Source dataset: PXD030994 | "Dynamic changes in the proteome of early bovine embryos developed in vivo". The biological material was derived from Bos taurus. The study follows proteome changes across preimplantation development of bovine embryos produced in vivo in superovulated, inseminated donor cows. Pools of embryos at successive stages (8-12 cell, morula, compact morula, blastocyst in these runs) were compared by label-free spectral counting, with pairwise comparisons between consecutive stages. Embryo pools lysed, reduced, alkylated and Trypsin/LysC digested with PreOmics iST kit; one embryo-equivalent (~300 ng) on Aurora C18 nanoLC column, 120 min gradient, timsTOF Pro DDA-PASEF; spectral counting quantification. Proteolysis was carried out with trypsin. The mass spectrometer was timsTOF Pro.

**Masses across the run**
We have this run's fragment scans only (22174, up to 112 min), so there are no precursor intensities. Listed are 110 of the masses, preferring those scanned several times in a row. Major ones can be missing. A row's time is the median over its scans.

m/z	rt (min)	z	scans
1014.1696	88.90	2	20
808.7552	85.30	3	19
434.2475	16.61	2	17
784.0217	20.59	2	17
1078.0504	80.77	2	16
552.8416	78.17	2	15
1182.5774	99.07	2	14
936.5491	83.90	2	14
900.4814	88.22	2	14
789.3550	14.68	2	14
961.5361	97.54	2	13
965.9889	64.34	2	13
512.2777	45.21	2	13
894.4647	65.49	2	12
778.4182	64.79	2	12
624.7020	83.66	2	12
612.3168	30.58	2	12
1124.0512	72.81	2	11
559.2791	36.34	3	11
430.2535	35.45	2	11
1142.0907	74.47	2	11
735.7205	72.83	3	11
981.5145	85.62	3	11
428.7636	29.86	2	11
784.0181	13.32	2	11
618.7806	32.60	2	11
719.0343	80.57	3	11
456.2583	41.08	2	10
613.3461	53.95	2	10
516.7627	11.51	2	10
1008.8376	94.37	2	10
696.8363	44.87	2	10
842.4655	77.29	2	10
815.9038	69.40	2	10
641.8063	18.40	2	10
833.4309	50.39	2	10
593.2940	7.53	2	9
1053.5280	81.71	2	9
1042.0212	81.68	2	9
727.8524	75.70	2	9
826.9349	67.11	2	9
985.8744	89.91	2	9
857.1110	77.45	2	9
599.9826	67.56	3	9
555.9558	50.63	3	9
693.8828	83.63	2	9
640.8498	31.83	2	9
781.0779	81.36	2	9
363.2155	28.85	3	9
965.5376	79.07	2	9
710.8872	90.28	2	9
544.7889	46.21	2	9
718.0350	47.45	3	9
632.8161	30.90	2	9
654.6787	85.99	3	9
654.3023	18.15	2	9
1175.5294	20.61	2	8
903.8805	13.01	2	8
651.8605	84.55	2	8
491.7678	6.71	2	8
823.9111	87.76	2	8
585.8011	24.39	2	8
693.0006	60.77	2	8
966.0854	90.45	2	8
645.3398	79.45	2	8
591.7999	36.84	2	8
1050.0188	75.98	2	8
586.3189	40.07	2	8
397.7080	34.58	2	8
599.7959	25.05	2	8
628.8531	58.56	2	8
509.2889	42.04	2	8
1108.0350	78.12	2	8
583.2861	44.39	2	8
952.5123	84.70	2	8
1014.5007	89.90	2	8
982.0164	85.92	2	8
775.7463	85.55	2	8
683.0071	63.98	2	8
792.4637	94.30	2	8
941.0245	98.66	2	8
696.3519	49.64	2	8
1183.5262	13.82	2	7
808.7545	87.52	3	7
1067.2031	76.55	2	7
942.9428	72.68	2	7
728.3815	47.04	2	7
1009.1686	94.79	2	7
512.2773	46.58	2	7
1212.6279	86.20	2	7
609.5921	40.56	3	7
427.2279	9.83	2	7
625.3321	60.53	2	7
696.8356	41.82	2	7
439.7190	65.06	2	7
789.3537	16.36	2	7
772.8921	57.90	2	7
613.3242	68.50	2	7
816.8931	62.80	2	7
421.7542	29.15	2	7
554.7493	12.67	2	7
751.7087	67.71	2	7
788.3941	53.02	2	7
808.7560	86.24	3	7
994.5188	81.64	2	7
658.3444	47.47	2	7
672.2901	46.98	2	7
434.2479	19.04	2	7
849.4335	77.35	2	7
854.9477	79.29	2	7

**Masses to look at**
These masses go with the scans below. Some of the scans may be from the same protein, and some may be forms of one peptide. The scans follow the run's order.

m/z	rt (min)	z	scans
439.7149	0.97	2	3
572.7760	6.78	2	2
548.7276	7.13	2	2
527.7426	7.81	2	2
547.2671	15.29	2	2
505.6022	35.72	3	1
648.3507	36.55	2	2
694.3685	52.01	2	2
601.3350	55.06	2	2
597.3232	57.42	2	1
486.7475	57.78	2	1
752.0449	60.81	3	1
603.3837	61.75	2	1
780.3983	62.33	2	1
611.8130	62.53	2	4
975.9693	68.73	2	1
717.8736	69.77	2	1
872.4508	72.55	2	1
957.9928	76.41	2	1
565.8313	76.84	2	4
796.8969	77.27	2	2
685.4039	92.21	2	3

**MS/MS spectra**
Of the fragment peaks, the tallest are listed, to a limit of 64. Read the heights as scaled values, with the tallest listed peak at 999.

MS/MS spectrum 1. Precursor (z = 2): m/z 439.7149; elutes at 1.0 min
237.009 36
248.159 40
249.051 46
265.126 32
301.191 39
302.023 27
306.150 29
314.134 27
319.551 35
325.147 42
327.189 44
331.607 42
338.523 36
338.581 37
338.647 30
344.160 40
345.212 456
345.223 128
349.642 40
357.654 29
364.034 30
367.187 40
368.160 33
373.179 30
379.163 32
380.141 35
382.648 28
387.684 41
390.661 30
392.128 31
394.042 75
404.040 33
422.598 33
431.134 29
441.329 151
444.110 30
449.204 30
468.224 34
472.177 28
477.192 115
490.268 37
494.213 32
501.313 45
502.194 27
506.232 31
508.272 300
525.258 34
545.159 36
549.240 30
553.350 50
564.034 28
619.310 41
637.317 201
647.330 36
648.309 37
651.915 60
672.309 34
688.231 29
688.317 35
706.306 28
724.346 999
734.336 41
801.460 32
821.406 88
Possible peptides:
- GPSEYPTK	99%
Fragment matches:
mz,ion
724.346,y6
345.212,y3
508.272,y4
637.317,y5
477.192,PSEY internal
821.406,y7
619.310,y5-18
248.159,y2
490.268,y4-18
380.141,SEY internal
314.134,PSE internal

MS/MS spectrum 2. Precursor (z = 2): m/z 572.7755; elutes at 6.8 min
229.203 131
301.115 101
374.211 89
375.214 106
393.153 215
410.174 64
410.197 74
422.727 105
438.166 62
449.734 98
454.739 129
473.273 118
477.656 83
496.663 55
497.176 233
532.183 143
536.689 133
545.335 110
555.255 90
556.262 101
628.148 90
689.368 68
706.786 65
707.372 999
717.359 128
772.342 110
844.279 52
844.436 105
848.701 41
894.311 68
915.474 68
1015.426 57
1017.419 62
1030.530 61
Possible peptides:
- DNAHYAVQAR	90%
Fragment matches:
mz,ion
707.372,y6
473.273,y4
422.727,y7^2
844.436,y7
301.115,b3
449.734,y8-17^2
374.211,y3
915.474,y8
410.174,a4
438.166,b4

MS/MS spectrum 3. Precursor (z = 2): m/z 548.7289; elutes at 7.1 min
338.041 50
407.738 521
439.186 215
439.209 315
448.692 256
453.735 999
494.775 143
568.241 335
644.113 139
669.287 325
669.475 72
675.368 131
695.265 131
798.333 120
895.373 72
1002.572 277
Possible peptides:
- SNPETDDYR	99%
Fragment matches:
mz,ion
568.241,y4
669.287,y5
439.186,y7-18^2
798.333,y6
895.373,y7

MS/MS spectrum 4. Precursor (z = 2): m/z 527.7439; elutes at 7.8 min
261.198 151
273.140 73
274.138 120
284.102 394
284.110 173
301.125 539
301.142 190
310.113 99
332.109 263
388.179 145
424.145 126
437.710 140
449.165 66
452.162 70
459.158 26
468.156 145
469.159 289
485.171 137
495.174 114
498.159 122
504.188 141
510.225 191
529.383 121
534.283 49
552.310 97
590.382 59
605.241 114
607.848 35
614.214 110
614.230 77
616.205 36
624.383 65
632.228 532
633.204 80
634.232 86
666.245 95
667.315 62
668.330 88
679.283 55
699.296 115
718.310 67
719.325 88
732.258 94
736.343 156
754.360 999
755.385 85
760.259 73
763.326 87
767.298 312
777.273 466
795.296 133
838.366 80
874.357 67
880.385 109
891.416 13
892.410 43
Possible peptides:
- YHSDEYIK	98%
Fragment matches:
mz,ion
754.360,y6
301.125,b2
632.228,b5
777.273,b6-18
767.298,a6
332.109,SDE internal
736.343,y6-18
485.171,b4-18
795.296,b6
495.174,SDEY internal
614.214,b5-18
552.310,y4
534.283,y4-18
891.416,y7

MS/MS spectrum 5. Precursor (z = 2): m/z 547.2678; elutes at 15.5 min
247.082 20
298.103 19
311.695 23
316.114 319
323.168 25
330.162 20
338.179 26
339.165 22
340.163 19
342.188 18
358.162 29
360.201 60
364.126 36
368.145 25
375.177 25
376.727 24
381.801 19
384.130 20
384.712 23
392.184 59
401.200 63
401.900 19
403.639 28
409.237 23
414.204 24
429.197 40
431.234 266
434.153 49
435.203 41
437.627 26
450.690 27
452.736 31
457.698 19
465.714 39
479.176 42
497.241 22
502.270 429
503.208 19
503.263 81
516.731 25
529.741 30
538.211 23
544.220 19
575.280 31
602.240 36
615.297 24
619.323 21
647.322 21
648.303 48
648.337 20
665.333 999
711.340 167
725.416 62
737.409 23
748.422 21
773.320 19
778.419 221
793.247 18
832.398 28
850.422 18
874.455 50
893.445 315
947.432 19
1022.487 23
Possible peptides:
- AEDIYAAQGR	99%
Fragment matches:
mz,ion
665.333,y6
502.270,y5
316.114,b3
893.445,y8
431.234,y4
778.419,y7
401.200,a4
360.201,y3
648.303,y6-17
429.197,b4
358.162,EDI internal
414.204,y4-17
1022.487,y9
298.103,b3-18
342.188,y3-18

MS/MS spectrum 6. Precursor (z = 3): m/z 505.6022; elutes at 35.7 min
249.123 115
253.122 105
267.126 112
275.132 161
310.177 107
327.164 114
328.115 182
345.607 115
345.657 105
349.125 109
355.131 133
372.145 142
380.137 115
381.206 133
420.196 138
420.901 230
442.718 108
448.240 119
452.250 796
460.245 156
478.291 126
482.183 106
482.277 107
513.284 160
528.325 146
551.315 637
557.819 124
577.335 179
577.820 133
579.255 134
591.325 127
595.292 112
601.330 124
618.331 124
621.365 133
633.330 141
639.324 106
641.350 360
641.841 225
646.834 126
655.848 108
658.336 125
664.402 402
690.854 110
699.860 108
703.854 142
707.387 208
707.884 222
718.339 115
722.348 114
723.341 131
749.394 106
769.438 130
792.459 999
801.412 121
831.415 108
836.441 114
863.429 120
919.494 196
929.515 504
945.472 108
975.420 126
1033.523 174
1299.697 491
Possible peptides:
- TNEQIHQLVAAYK	99%
Fragment matches:
mz,ion
792.459,y7
452.250,y4
551.315,y5
929.515,y8
1299.697,y11
664.402,y6
641.350,y11-18^2
641.841,y11-17^2
707.884,y12^2+i
707.387,y12^2
328.115,b3-17
513.284,y9-17^2
381.206,y3
723.341,b6
310.177,y2

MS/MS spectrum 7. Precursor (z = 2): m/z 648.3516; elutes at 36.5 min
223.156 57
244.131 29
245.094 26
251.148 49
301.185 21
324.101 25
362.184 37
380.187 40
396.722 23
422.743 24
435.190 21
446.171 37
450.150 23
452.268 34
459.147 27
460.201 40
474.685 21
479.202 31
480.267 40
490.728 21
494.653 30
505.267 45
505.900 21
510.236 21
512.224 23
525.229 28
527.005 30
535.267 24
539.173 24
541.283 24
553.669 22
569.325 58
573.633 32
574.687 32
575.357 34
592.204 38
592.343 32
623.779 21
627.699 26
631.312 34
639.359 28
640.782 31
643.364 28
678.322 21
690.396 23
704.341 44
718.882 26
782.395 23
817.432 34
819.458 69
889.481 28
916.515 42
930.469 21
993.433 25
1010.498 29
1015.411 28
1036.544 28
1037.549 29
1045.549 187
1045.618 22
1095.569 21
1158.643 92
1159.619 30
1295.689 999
Possible peptides:
- HLEVLNLSENK	99%
Fragment matches:
mz,ion
1295.689,precursor
1045.549,y9
1158.643,y10
819.458,b7
223.156,a2
251.148,b2
704.341,y6
916.515,y8
380.187,b3
460.201,y4-17
362.184,b3-18
817.432,y7
592.343,b5
244.131,y2-17
889.481,b8-17

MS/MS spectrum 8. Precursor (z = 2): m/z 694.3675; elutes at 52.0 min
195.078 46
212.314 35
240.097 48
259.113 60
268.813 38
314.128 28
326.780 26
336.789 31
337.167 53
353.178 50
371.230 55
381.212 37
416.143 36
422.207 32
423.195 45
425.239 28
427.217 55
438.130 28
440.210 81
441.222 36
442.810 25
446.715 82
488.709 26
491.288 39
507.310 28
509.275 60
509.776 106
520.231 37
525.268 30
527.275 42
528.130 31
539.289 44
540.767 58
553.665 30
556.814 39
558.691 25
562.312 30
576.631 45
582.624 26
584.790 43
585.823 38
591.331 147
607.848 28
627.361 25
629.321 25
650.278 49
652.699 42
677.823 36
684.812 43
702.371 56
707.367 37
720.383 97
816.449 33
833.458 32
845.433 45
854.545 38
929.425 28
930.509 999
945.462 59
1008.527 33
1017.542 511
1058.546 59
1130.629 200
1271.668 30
Possible peptides:
- EQLSPLETTLEK	99%
Fragment matches:
mz,ion
930.509,y8
1017.542,y9
1130.629,y10
591.331,y5
440.210,b4-18
509.275,y9^2
702.371,y6-18
427.217,SPLE internal
371.230,y3-18
353.178,b3-18
240.097,b2-18
556.814,y10-18^2
833.458,y7

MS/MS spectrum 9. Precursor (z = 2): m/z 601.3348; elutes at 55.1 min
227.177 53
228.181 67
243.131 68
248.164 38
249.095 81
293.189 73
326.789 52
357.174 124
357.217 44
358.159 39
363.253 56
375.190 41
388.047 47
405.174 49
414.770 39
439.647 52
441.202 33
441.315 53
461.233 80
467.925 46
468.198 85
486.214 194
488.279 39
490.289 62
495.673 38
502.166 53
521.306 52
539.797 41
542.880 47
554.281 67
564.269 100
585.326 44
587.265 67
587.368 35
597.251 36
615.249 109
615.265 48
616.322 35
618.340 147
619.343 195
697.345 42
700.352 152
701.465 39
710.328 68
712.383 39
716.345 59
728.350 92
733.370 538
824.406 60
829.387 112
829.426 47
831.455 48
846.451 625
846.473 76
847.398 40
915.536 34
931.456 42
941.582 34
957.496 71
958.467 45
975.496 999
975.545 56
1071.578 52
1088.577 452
Possible peptides:
- ILELDQELTK	99%
Fragment matches:
mz,ion
975.496,y8
846.451,y7
733.370,y6
1088.577,y9
486.214,ELDQ internal
618.340,y5
357.174,LDQ internal
957.496,y8-18
243.131,LE internal
490.289,y4
824.406,b7-17
716.345,y6-17
227.177,b2
829.426,y7-17
958.467,y8-17
712.383,b6
358.159,ELD internal
248.164,y2

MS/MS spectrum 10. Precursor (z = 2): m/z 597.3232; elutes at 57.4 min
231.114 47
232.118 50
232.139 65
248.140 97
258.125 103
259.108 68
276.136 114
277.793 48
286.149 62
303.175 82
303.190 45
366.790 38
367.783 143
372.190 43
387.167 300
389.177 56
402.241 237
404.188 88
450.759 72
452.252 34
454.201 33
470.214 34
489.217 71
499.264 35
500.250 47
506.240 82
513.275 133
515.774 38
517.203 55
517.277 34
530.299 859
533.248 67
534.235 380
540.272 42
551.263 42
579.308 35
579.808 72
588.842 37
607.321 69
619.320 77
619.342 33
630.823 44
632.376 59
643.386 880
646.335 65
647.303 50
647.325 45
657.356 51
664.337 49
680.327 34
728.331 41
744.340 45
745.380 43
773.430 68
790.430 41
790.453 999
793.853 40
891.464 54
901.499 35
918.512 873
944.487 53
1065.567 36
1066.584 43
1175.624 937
Possible peptides:
- QFQFIQVAGR	99%
Fragment matches:
mz,ion
790.453,y7
643.386,y6
918.512,y8
530.299,y5
534.235,b4-17
387.167,b3-17
402.241,y4
513.275,y5-17
276.136,b2
258.125,b2-18
248.140,a2
404.188,b3
303.175,y3
773.430,y7-17
259.108,b2-17
533.248,b4-18
646.335,b5-18
232.139,y2
286.149,y3-17
891.464,b7
944.487,b8-18
664.337,b5
647.325,b5-17
551.263,b4
1065.567,y9
901.499,y8-17
517.277,QFIQ internal

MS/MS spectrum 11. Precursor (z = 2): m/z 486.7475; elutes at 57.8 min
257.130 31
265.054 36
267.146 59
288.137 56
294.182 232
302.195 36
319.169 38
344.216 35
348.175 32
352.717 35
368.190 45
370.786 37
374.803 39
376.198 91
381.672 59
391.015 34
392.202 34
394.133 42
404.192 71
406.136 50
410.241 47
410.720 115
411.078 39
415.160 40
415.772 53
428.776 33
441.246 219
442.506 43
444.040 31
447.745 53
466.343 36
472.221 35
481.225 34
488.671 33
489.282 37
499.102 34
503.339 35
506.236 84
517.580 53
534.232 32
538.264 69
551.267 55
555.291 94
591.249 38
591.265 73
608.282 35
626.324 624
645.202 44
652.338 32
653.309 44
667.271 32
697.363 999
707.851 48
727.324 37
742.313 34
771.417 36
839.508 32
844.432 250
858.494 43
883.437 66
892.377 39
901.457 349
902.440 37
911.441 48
Possible peptides:
- AGFAANFFK	99%
Fragment matches:
mz,ion
697.363,y6
626.324,y5
901.457,y8
844.432,y7
294.182,y2
441.246,y3
555.291,y4
404.192,FAAN internal
538.264,y4-17

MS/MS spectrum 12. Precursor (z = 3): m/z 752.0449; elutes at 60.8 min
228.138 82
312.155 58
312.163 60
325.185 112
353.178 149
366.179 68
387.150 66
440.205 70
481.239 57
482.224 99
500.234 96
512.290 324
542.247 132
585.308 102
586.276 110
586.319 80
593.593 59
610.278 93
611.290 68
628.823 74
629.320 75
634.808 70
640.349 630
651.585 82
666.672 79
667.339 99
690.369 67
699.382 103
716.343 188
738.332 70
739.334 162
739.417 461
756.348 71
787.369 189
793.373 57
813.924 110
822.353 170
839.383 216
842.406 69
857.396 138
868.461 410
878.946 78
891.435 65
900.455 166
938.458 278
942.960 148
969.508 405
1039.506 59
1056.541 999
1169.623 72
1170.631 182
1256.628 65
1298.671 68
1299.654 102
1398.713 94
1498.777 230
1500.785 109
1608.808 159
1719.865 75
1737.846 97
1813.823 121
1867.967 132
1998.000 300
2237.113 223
Possible peptides:
- QQLEEQTVELSTEVQSLHR	99%
Fragment matches:
mz,ion
1056.541,y9
640.349,y5
739.417,y6
868.461,y7
969.508,y8
512.290,y4
1998.000,y17
938.458,b8-18
1498.777,y13
839.383,b7-18
1608.808,y14-18
353.178,b3-17
942.960,y16^2
857.396,b7
813.924,y14^2
585.308,y10^2
482.224,b4-17
1737.846,y15-18
500.234,QLEE internal
610.278,b5-18
666.672,y17^3
1169.623,y10
756.348,b6
738.332,b6-18
1298.671,y11
690.369,y12-18^2
387.150,EEQ internal
312.163,y5-17^2
1039.506,y9-17
481.239,b4-18

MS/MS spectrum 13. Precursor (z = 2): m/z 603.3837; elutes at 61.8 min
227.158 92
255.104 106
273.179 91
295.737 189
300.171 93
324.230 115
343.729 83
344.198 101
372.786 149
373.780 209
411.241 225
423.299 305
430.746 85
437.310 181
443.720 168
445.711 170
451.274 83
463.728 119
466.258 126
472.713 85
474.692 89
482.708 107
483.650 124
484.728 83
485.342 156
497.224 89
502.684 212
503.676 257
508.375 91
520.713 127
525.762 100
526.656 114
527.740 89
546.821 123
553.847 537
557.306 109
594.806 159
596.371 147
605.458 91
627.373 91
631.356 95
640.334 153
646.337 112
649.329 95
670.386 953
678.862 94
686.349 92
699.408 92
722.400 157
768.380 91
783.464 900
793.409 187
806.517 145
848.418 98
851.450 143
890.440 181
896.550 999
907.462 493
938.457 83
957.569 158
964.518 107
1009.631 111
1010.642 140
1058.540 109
Possible peptides:
- VPILLIQQPGK	99%
Fragment matches:
mz,ion
896.550,y8
670.386,y6
783.464,y7
553.847,y10^2
423.299,b4
437.310,PILL internal
1010.642,y9+i
1009.631,y9
557.306,y5

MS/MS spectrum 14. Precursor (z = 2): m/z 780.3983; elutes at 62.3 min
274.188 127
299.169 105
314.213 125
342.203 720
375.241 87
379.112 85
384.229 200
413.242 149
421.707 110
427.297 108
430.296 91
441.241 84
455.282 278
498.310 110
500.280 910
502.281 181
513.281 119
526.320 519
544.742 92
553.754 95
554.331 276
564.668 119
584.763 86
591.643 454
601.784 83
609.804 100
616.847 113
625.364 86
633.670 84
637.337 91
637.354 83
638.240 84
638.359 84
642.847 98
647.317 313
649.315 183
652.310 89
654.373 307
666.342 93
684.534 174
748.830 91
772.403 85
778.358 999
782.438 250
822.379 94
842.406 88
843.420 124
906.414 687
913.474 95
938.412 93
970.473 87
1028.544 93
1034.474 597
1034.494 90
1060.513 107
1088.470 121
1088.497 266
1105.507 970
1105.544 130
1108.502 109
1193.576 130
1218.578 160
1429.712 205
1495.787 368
Possible peptides:
- LDLIAQQMM[+15.9949]PEVR	99%
Fragment matches:
mz,ion
778.358,y6
1105.507,y9
500.280,y4
342.203,b3
906.414,y7
1034.474,y8
526.320,b5
647.317,y5
654.373,b6
455.282,b4
1088.497,y9-17
782.438,b7
1218.578,y10
274.188,y2
1060.513,b9
609.804,y10^2
913.474,b8
666.342,y11^2
544.742,y9-17^2
970.473,y8-64
441.241,IAQQ internal
637.354,b6-17

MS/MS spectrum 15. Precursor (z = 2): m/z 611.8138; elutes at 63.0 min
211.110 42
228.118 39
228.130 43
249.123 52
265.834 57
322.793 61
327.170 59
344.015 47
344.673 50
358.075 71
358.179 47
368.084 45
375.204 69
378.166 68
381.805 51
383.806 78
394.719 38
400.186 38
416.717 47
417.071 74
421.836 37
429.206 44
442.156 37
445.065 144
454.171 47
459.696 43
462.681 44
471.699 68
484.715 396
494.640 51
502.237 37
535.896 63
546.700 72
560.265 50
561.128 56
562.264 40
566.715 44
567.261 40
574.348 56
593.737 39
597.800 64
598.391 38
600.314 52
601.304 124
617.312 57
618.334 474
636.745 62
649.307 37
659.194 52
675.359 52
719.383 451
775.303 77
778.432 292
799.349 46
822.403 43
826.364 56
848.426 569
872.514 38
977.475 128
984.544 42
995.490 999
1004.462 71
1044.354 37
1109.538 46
Possible peptides:
- NIFETPFQAR	99%
Fragment matches:
mz,ion
995.490,y8
848.426,y7
618.334,y5
719.383,y6
977.475,b8
601.304,y5-17
375.204,b3
378.166,FET internal
358.179,b3-17
228.130,b2
211.110,b2-17

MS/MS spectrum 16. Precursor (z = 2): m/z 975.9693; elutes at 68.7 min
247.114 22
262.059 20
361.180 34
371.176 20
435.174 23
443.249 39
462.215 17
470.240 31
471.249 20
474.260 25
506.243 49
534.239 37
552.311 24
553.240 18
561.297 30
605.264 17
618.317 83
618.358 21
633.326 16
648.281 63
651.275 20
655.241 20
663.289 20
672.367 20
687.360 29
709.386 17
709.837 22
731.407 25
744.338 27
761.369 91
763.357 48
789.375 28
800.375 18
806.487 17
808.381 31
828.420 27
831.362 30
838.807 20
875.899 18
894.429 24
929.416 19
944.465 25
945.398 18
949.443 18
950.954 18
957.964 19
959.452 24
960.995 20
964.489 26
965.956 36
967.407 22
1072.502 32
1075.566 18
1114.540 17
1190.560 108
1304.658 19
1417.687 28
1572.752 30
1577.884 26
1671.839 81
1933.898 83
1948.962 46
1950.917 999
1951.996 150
Possible peptides:
- MM[+15.9949]VGVNISDEQLGSIADR	55%
- M[+15.9949]MVGVNISDEQLGSIADR	45%
Localization is not certain.
Fragment matches (first sequence):
mz,ion
1950.917,precursor
1190.560,y11
761.369,b7
618.317,y6
648.281,b6
506.243,a5
534.239,b5
361.180,y3
470.240,b5-64
561.297,y5
831.362,b8-17
1417.687,y13
744.338,b7-17
828.420,y16-17^2
474.260,y4
731.407,y7
435.174,b4
371.176,b4-64

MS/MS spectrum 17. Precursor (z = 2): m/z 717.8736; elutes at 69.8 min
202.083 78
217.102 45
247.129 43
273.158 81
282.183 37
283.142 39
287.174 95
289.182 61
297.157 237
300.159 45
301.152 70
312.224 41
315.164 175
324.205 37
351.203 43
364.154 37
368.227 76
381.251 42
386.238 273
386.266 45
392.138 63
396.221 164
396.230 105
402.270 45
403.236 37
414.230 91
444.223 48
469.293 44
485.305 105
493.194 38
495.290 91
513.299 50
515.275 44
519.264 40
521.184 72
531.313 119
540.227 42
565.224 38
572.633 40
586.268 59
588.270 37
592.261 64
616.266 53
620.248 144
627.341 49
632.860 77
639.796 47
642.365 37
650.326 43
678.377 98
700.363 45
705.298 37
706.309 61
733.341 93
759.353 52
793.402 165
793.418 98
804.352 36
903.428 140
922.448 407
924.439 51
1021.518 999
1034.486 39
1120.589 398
Possible peptides:
- GGSLVVEDFEIAAK	99%
Fragment matches:
mz,ion
1021.518,y9
922.448,y8
1120.589,y10
386.238,a5
297.157,b4-18
315.164,b4
793.402,y7
396.221,b5-18
531.313,y5
485.305,a6
678.377,y6
414.230,b5
495.290,b6-18
202.083,b3
521.184,EDFE internal
289.182,y3
513.299,b6
402.270,y4
312.224,LVV internal

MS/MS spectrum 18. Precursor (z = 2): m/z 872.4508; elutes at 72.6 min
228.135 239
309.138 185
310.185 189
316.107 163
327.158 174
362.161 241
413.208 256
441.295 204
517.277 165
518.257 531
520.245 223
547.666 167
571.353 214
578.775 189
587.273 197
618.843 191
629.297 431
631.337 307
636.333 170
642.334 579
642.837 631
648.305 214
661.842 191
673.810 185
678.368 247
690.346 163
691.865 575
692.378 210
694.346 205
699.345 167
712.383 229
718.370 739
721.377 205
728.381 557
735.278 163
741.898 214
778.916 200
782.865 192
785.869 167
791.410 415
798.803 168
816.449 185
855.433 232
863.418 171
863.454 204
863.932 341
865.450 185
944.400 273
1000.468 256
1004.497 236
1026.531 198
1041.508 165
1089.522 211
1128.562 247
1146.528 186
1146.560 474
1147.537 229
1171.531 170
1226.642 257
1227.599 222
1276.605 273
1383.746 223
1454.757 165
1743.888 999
Possible peptides:
- LLLEEGSFHSLGVAGAGS	99%
Fragment matches:
mz,ion
1743.888,precursor
718.370,y9
642.837,b12^2+i
642.334,b12^2
691.865,b13^2
518.257,y7
1146.560,y13
629.297,y14-18^2
791.410,b16^2
863.932,precursor-17^2
631.337,y8
1226.642,b11
1128.562,y13-18
362.161,y5
228.135,GVA internal
855.433,y10
1089.522,y12
863.454,precursor-18^2
1026.531,b9

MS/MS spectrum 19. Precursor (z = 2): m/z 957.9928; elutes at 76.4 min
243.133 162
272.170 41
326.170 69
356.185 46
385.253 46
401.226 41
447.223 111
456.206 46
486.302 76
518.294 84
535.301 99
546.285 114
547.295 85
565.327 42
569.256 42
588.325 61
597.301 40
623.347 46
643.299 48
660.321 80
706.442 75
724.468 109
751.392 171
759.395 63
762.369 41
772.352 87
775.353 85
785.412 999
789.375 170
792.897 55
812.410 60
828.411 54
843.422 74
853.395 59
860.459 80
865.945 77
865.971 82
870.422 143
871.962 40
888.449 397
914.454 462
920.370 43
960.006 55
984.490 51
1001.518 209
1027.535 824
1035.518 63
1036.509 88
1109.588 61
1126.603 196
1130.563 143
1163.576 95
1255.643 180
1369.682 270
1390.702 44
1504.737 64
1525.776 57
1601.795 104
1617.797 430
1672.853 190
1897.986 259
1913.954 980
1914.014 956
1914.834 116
Possible peptides:
- IEFGVNEVIEPSDTLPR	99%
Fragment matches:
mz,ion
785.412,y7
1027.535,y9
914.454,y8
888.449,b8
1369.682,y12
1001.518,b9
1126.603,y10
1672.853,y15
1255.643,y11
789.375,b7
243.133,b2
870.422,b8-18
1130.563,b10
546.285,b5
447.223,b4
772.352,b7-17
518.294,a5
486.302,y4
1109.588,y10-17
1525.776,y14
828.411,y15-17^2
984.490,b9-17
643.299,b6-17
385.253,y3
272.170,y2
Likely co-fragmented peptide: LALLNGGLQEEELSTSLK [z=2] - y9 1035.518, y10 1163.576, y13 1390.702, y14 1504.737

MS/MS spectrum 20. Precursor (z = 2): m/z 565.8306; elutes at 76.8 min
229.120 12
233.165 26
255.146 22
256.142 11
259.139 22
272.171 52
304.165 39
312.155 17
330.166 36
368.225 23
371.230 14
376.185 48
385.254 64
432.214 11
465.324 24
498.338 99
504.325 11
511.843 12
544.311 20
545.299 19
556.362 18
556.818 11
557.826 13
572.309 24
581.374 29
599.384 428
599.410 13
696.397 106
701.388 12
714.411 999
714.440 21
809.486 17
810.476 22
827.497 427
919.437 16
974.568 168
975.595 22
Possible peptides:
- GVFLDTILPR	99%
Fragment matches:
mz,ion
714.411,y6
599.384,y5
827.497,y7
974.568,y8
696.397,y6-18
498.338,y4
385.254,y3
272.171,y2
376.185,FLD internal
304.165,b3
330.166,LDT internal
581.374,y5-18
368.225,y3-17
255.146,y2-17
810.476,y7-17
809.486,y7-18
312.155,LDT-18 internal
556.818,precursor-18^2

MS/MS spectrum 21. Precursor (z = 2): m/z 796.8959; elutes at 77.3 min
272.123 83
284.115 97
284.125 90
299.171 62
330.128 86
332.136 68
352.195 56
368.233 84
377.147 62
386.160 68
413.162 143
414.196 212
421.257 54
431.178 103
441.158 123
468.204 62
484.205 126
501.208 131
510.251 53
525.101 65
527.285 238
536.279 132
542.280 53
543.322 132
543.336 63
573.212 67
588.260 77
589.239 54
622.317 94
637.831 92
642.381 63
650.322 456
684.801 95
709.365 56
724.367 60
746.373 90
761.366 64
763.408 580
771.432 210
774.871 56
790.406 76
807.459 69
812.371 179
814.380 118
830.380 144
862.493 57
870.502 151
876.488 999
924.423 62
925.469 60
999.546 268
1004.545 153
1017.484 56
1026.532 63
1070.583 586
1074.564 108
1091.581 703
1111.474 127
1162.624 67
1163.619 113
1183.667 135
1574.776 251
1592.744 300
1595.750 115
Possible peptides:
- EAETASQLLNDFVR	99%
Fragment matches:
mz,ion
876.488,y7
1091.581,y9
763.408,y6
650.322,y5
812.371,b8-18
1004.545,y8
830.380,b8
413.162,b4-18
536.279,y4
484.205,b5-18
1074.564,y9-17
431.178,b4
746.373,y6-17
330.128,b3
1162.624,y10
925.469,b9-18
421.257,y3
589.239,b6

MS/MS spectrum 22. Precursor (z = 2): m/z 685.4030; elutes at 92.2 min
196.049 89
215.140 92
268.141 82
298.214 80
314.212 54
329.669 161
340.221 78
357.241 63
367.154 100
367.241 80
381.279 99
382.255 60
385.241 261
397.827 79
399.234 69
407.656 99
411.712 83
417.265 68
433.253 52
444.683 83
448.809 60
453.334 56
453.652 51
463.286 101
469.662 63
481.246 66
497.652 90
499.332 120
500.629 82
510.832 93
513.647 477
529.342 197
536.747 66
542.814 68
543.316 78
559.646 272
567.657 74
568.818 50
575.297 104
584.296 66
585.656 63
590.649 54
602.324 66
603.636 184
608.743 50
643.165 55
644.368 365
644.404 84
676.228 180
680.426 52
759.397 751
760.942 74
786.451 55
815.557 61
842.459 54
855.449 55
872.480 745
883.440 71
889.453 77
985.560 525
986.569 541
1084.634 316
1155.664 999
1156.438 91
Possible peptides:
- TIAVLLDDILQR	99%
Fragment matches:
mz,ion
1155.664,y10
759.397,y6
872.480,y7
986.569,y8+i
985.560,y8
644.368,y5
1084.634,y9
385.241,b4
529.342,y4
215.140,b2
543.316,y9^2+i
399.234,y3-17
542.814,y9^2
855.449,y7-17

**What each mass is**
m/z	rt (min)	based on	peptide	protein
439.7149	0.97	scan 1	GPSEYPTK	CLDN6
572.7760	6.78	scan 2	DNAHYAVQAR	GTPBP4
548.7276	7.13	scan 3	SNPETDDYR	SCFD1
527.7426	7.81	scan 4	YHSDEYIK	a variant or close relative of HDAC1
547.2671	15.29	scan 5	AEDIYAAQGR	GPRC5C
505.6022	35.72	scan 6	TNEQIHQLVAAYK	ANXA6
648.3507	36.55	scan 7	HLEVLNLSENK	TBCE
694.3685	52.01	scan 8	EQLSPLETTLEK	RAD50
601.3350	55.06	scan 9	ILELDQELTK	RAD50
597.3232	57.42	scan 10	QFQFIQVAGR	MFGE8
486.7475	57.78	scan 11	AGFAANFFK	TLL2
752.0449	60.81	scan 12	QQLEEQTVELSTEVQSLHR	RAD50
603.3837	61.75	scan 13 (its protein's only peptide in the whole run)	VPILLIQQPGK	POP1 (rests on one peptide)
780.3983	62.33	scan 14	LDLIAQQMM[+15.9949]PEVR	ATP6V1E1
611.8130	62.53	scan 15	NIFETPFQAR	MFGE8
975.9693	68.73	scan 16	MM[+15.9949]VGVNISDEQLGSIADR (site uncertain)	CHP1
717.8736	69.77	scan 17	GGSLVVEDFEIAAK	ENTPD6
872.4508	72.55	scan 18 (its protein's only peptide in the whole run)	LLLEEGSFHSLGVAGAGS	IHH (rests on one peptide)
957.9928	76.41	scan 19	IEFGVNEVIEPSDTLPR	USP10
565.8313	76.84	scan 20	GVFLDTILPR	TLL2
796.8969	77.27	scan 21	EAETASQLLNDFVR	RAD50
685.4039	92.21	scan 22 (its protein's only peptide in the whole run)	TIAVLLDDILQR	CCDC126 (rests on one peptide)

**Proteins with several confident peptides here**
- Scans 8, 9, 12 and 21: 4 peptides of DNA repair protein RAD50 (RAD50, G3X6W2). These scans cover residues 407-420, 474-483, 885-903 and 910-921 of its 1312 residues.
- Scans 10 and 15: 2 peptides of Lactadherin (MFGE8, Q95114). These scans cover residues 207-216 and 396-405 of its 427 residues.
- Scans 11 and 20: 2 peptides of Metalloendopeptidase (TLL2, F1MF35). These scans cover residues 314-323 and 572-580 of its 1020 residues.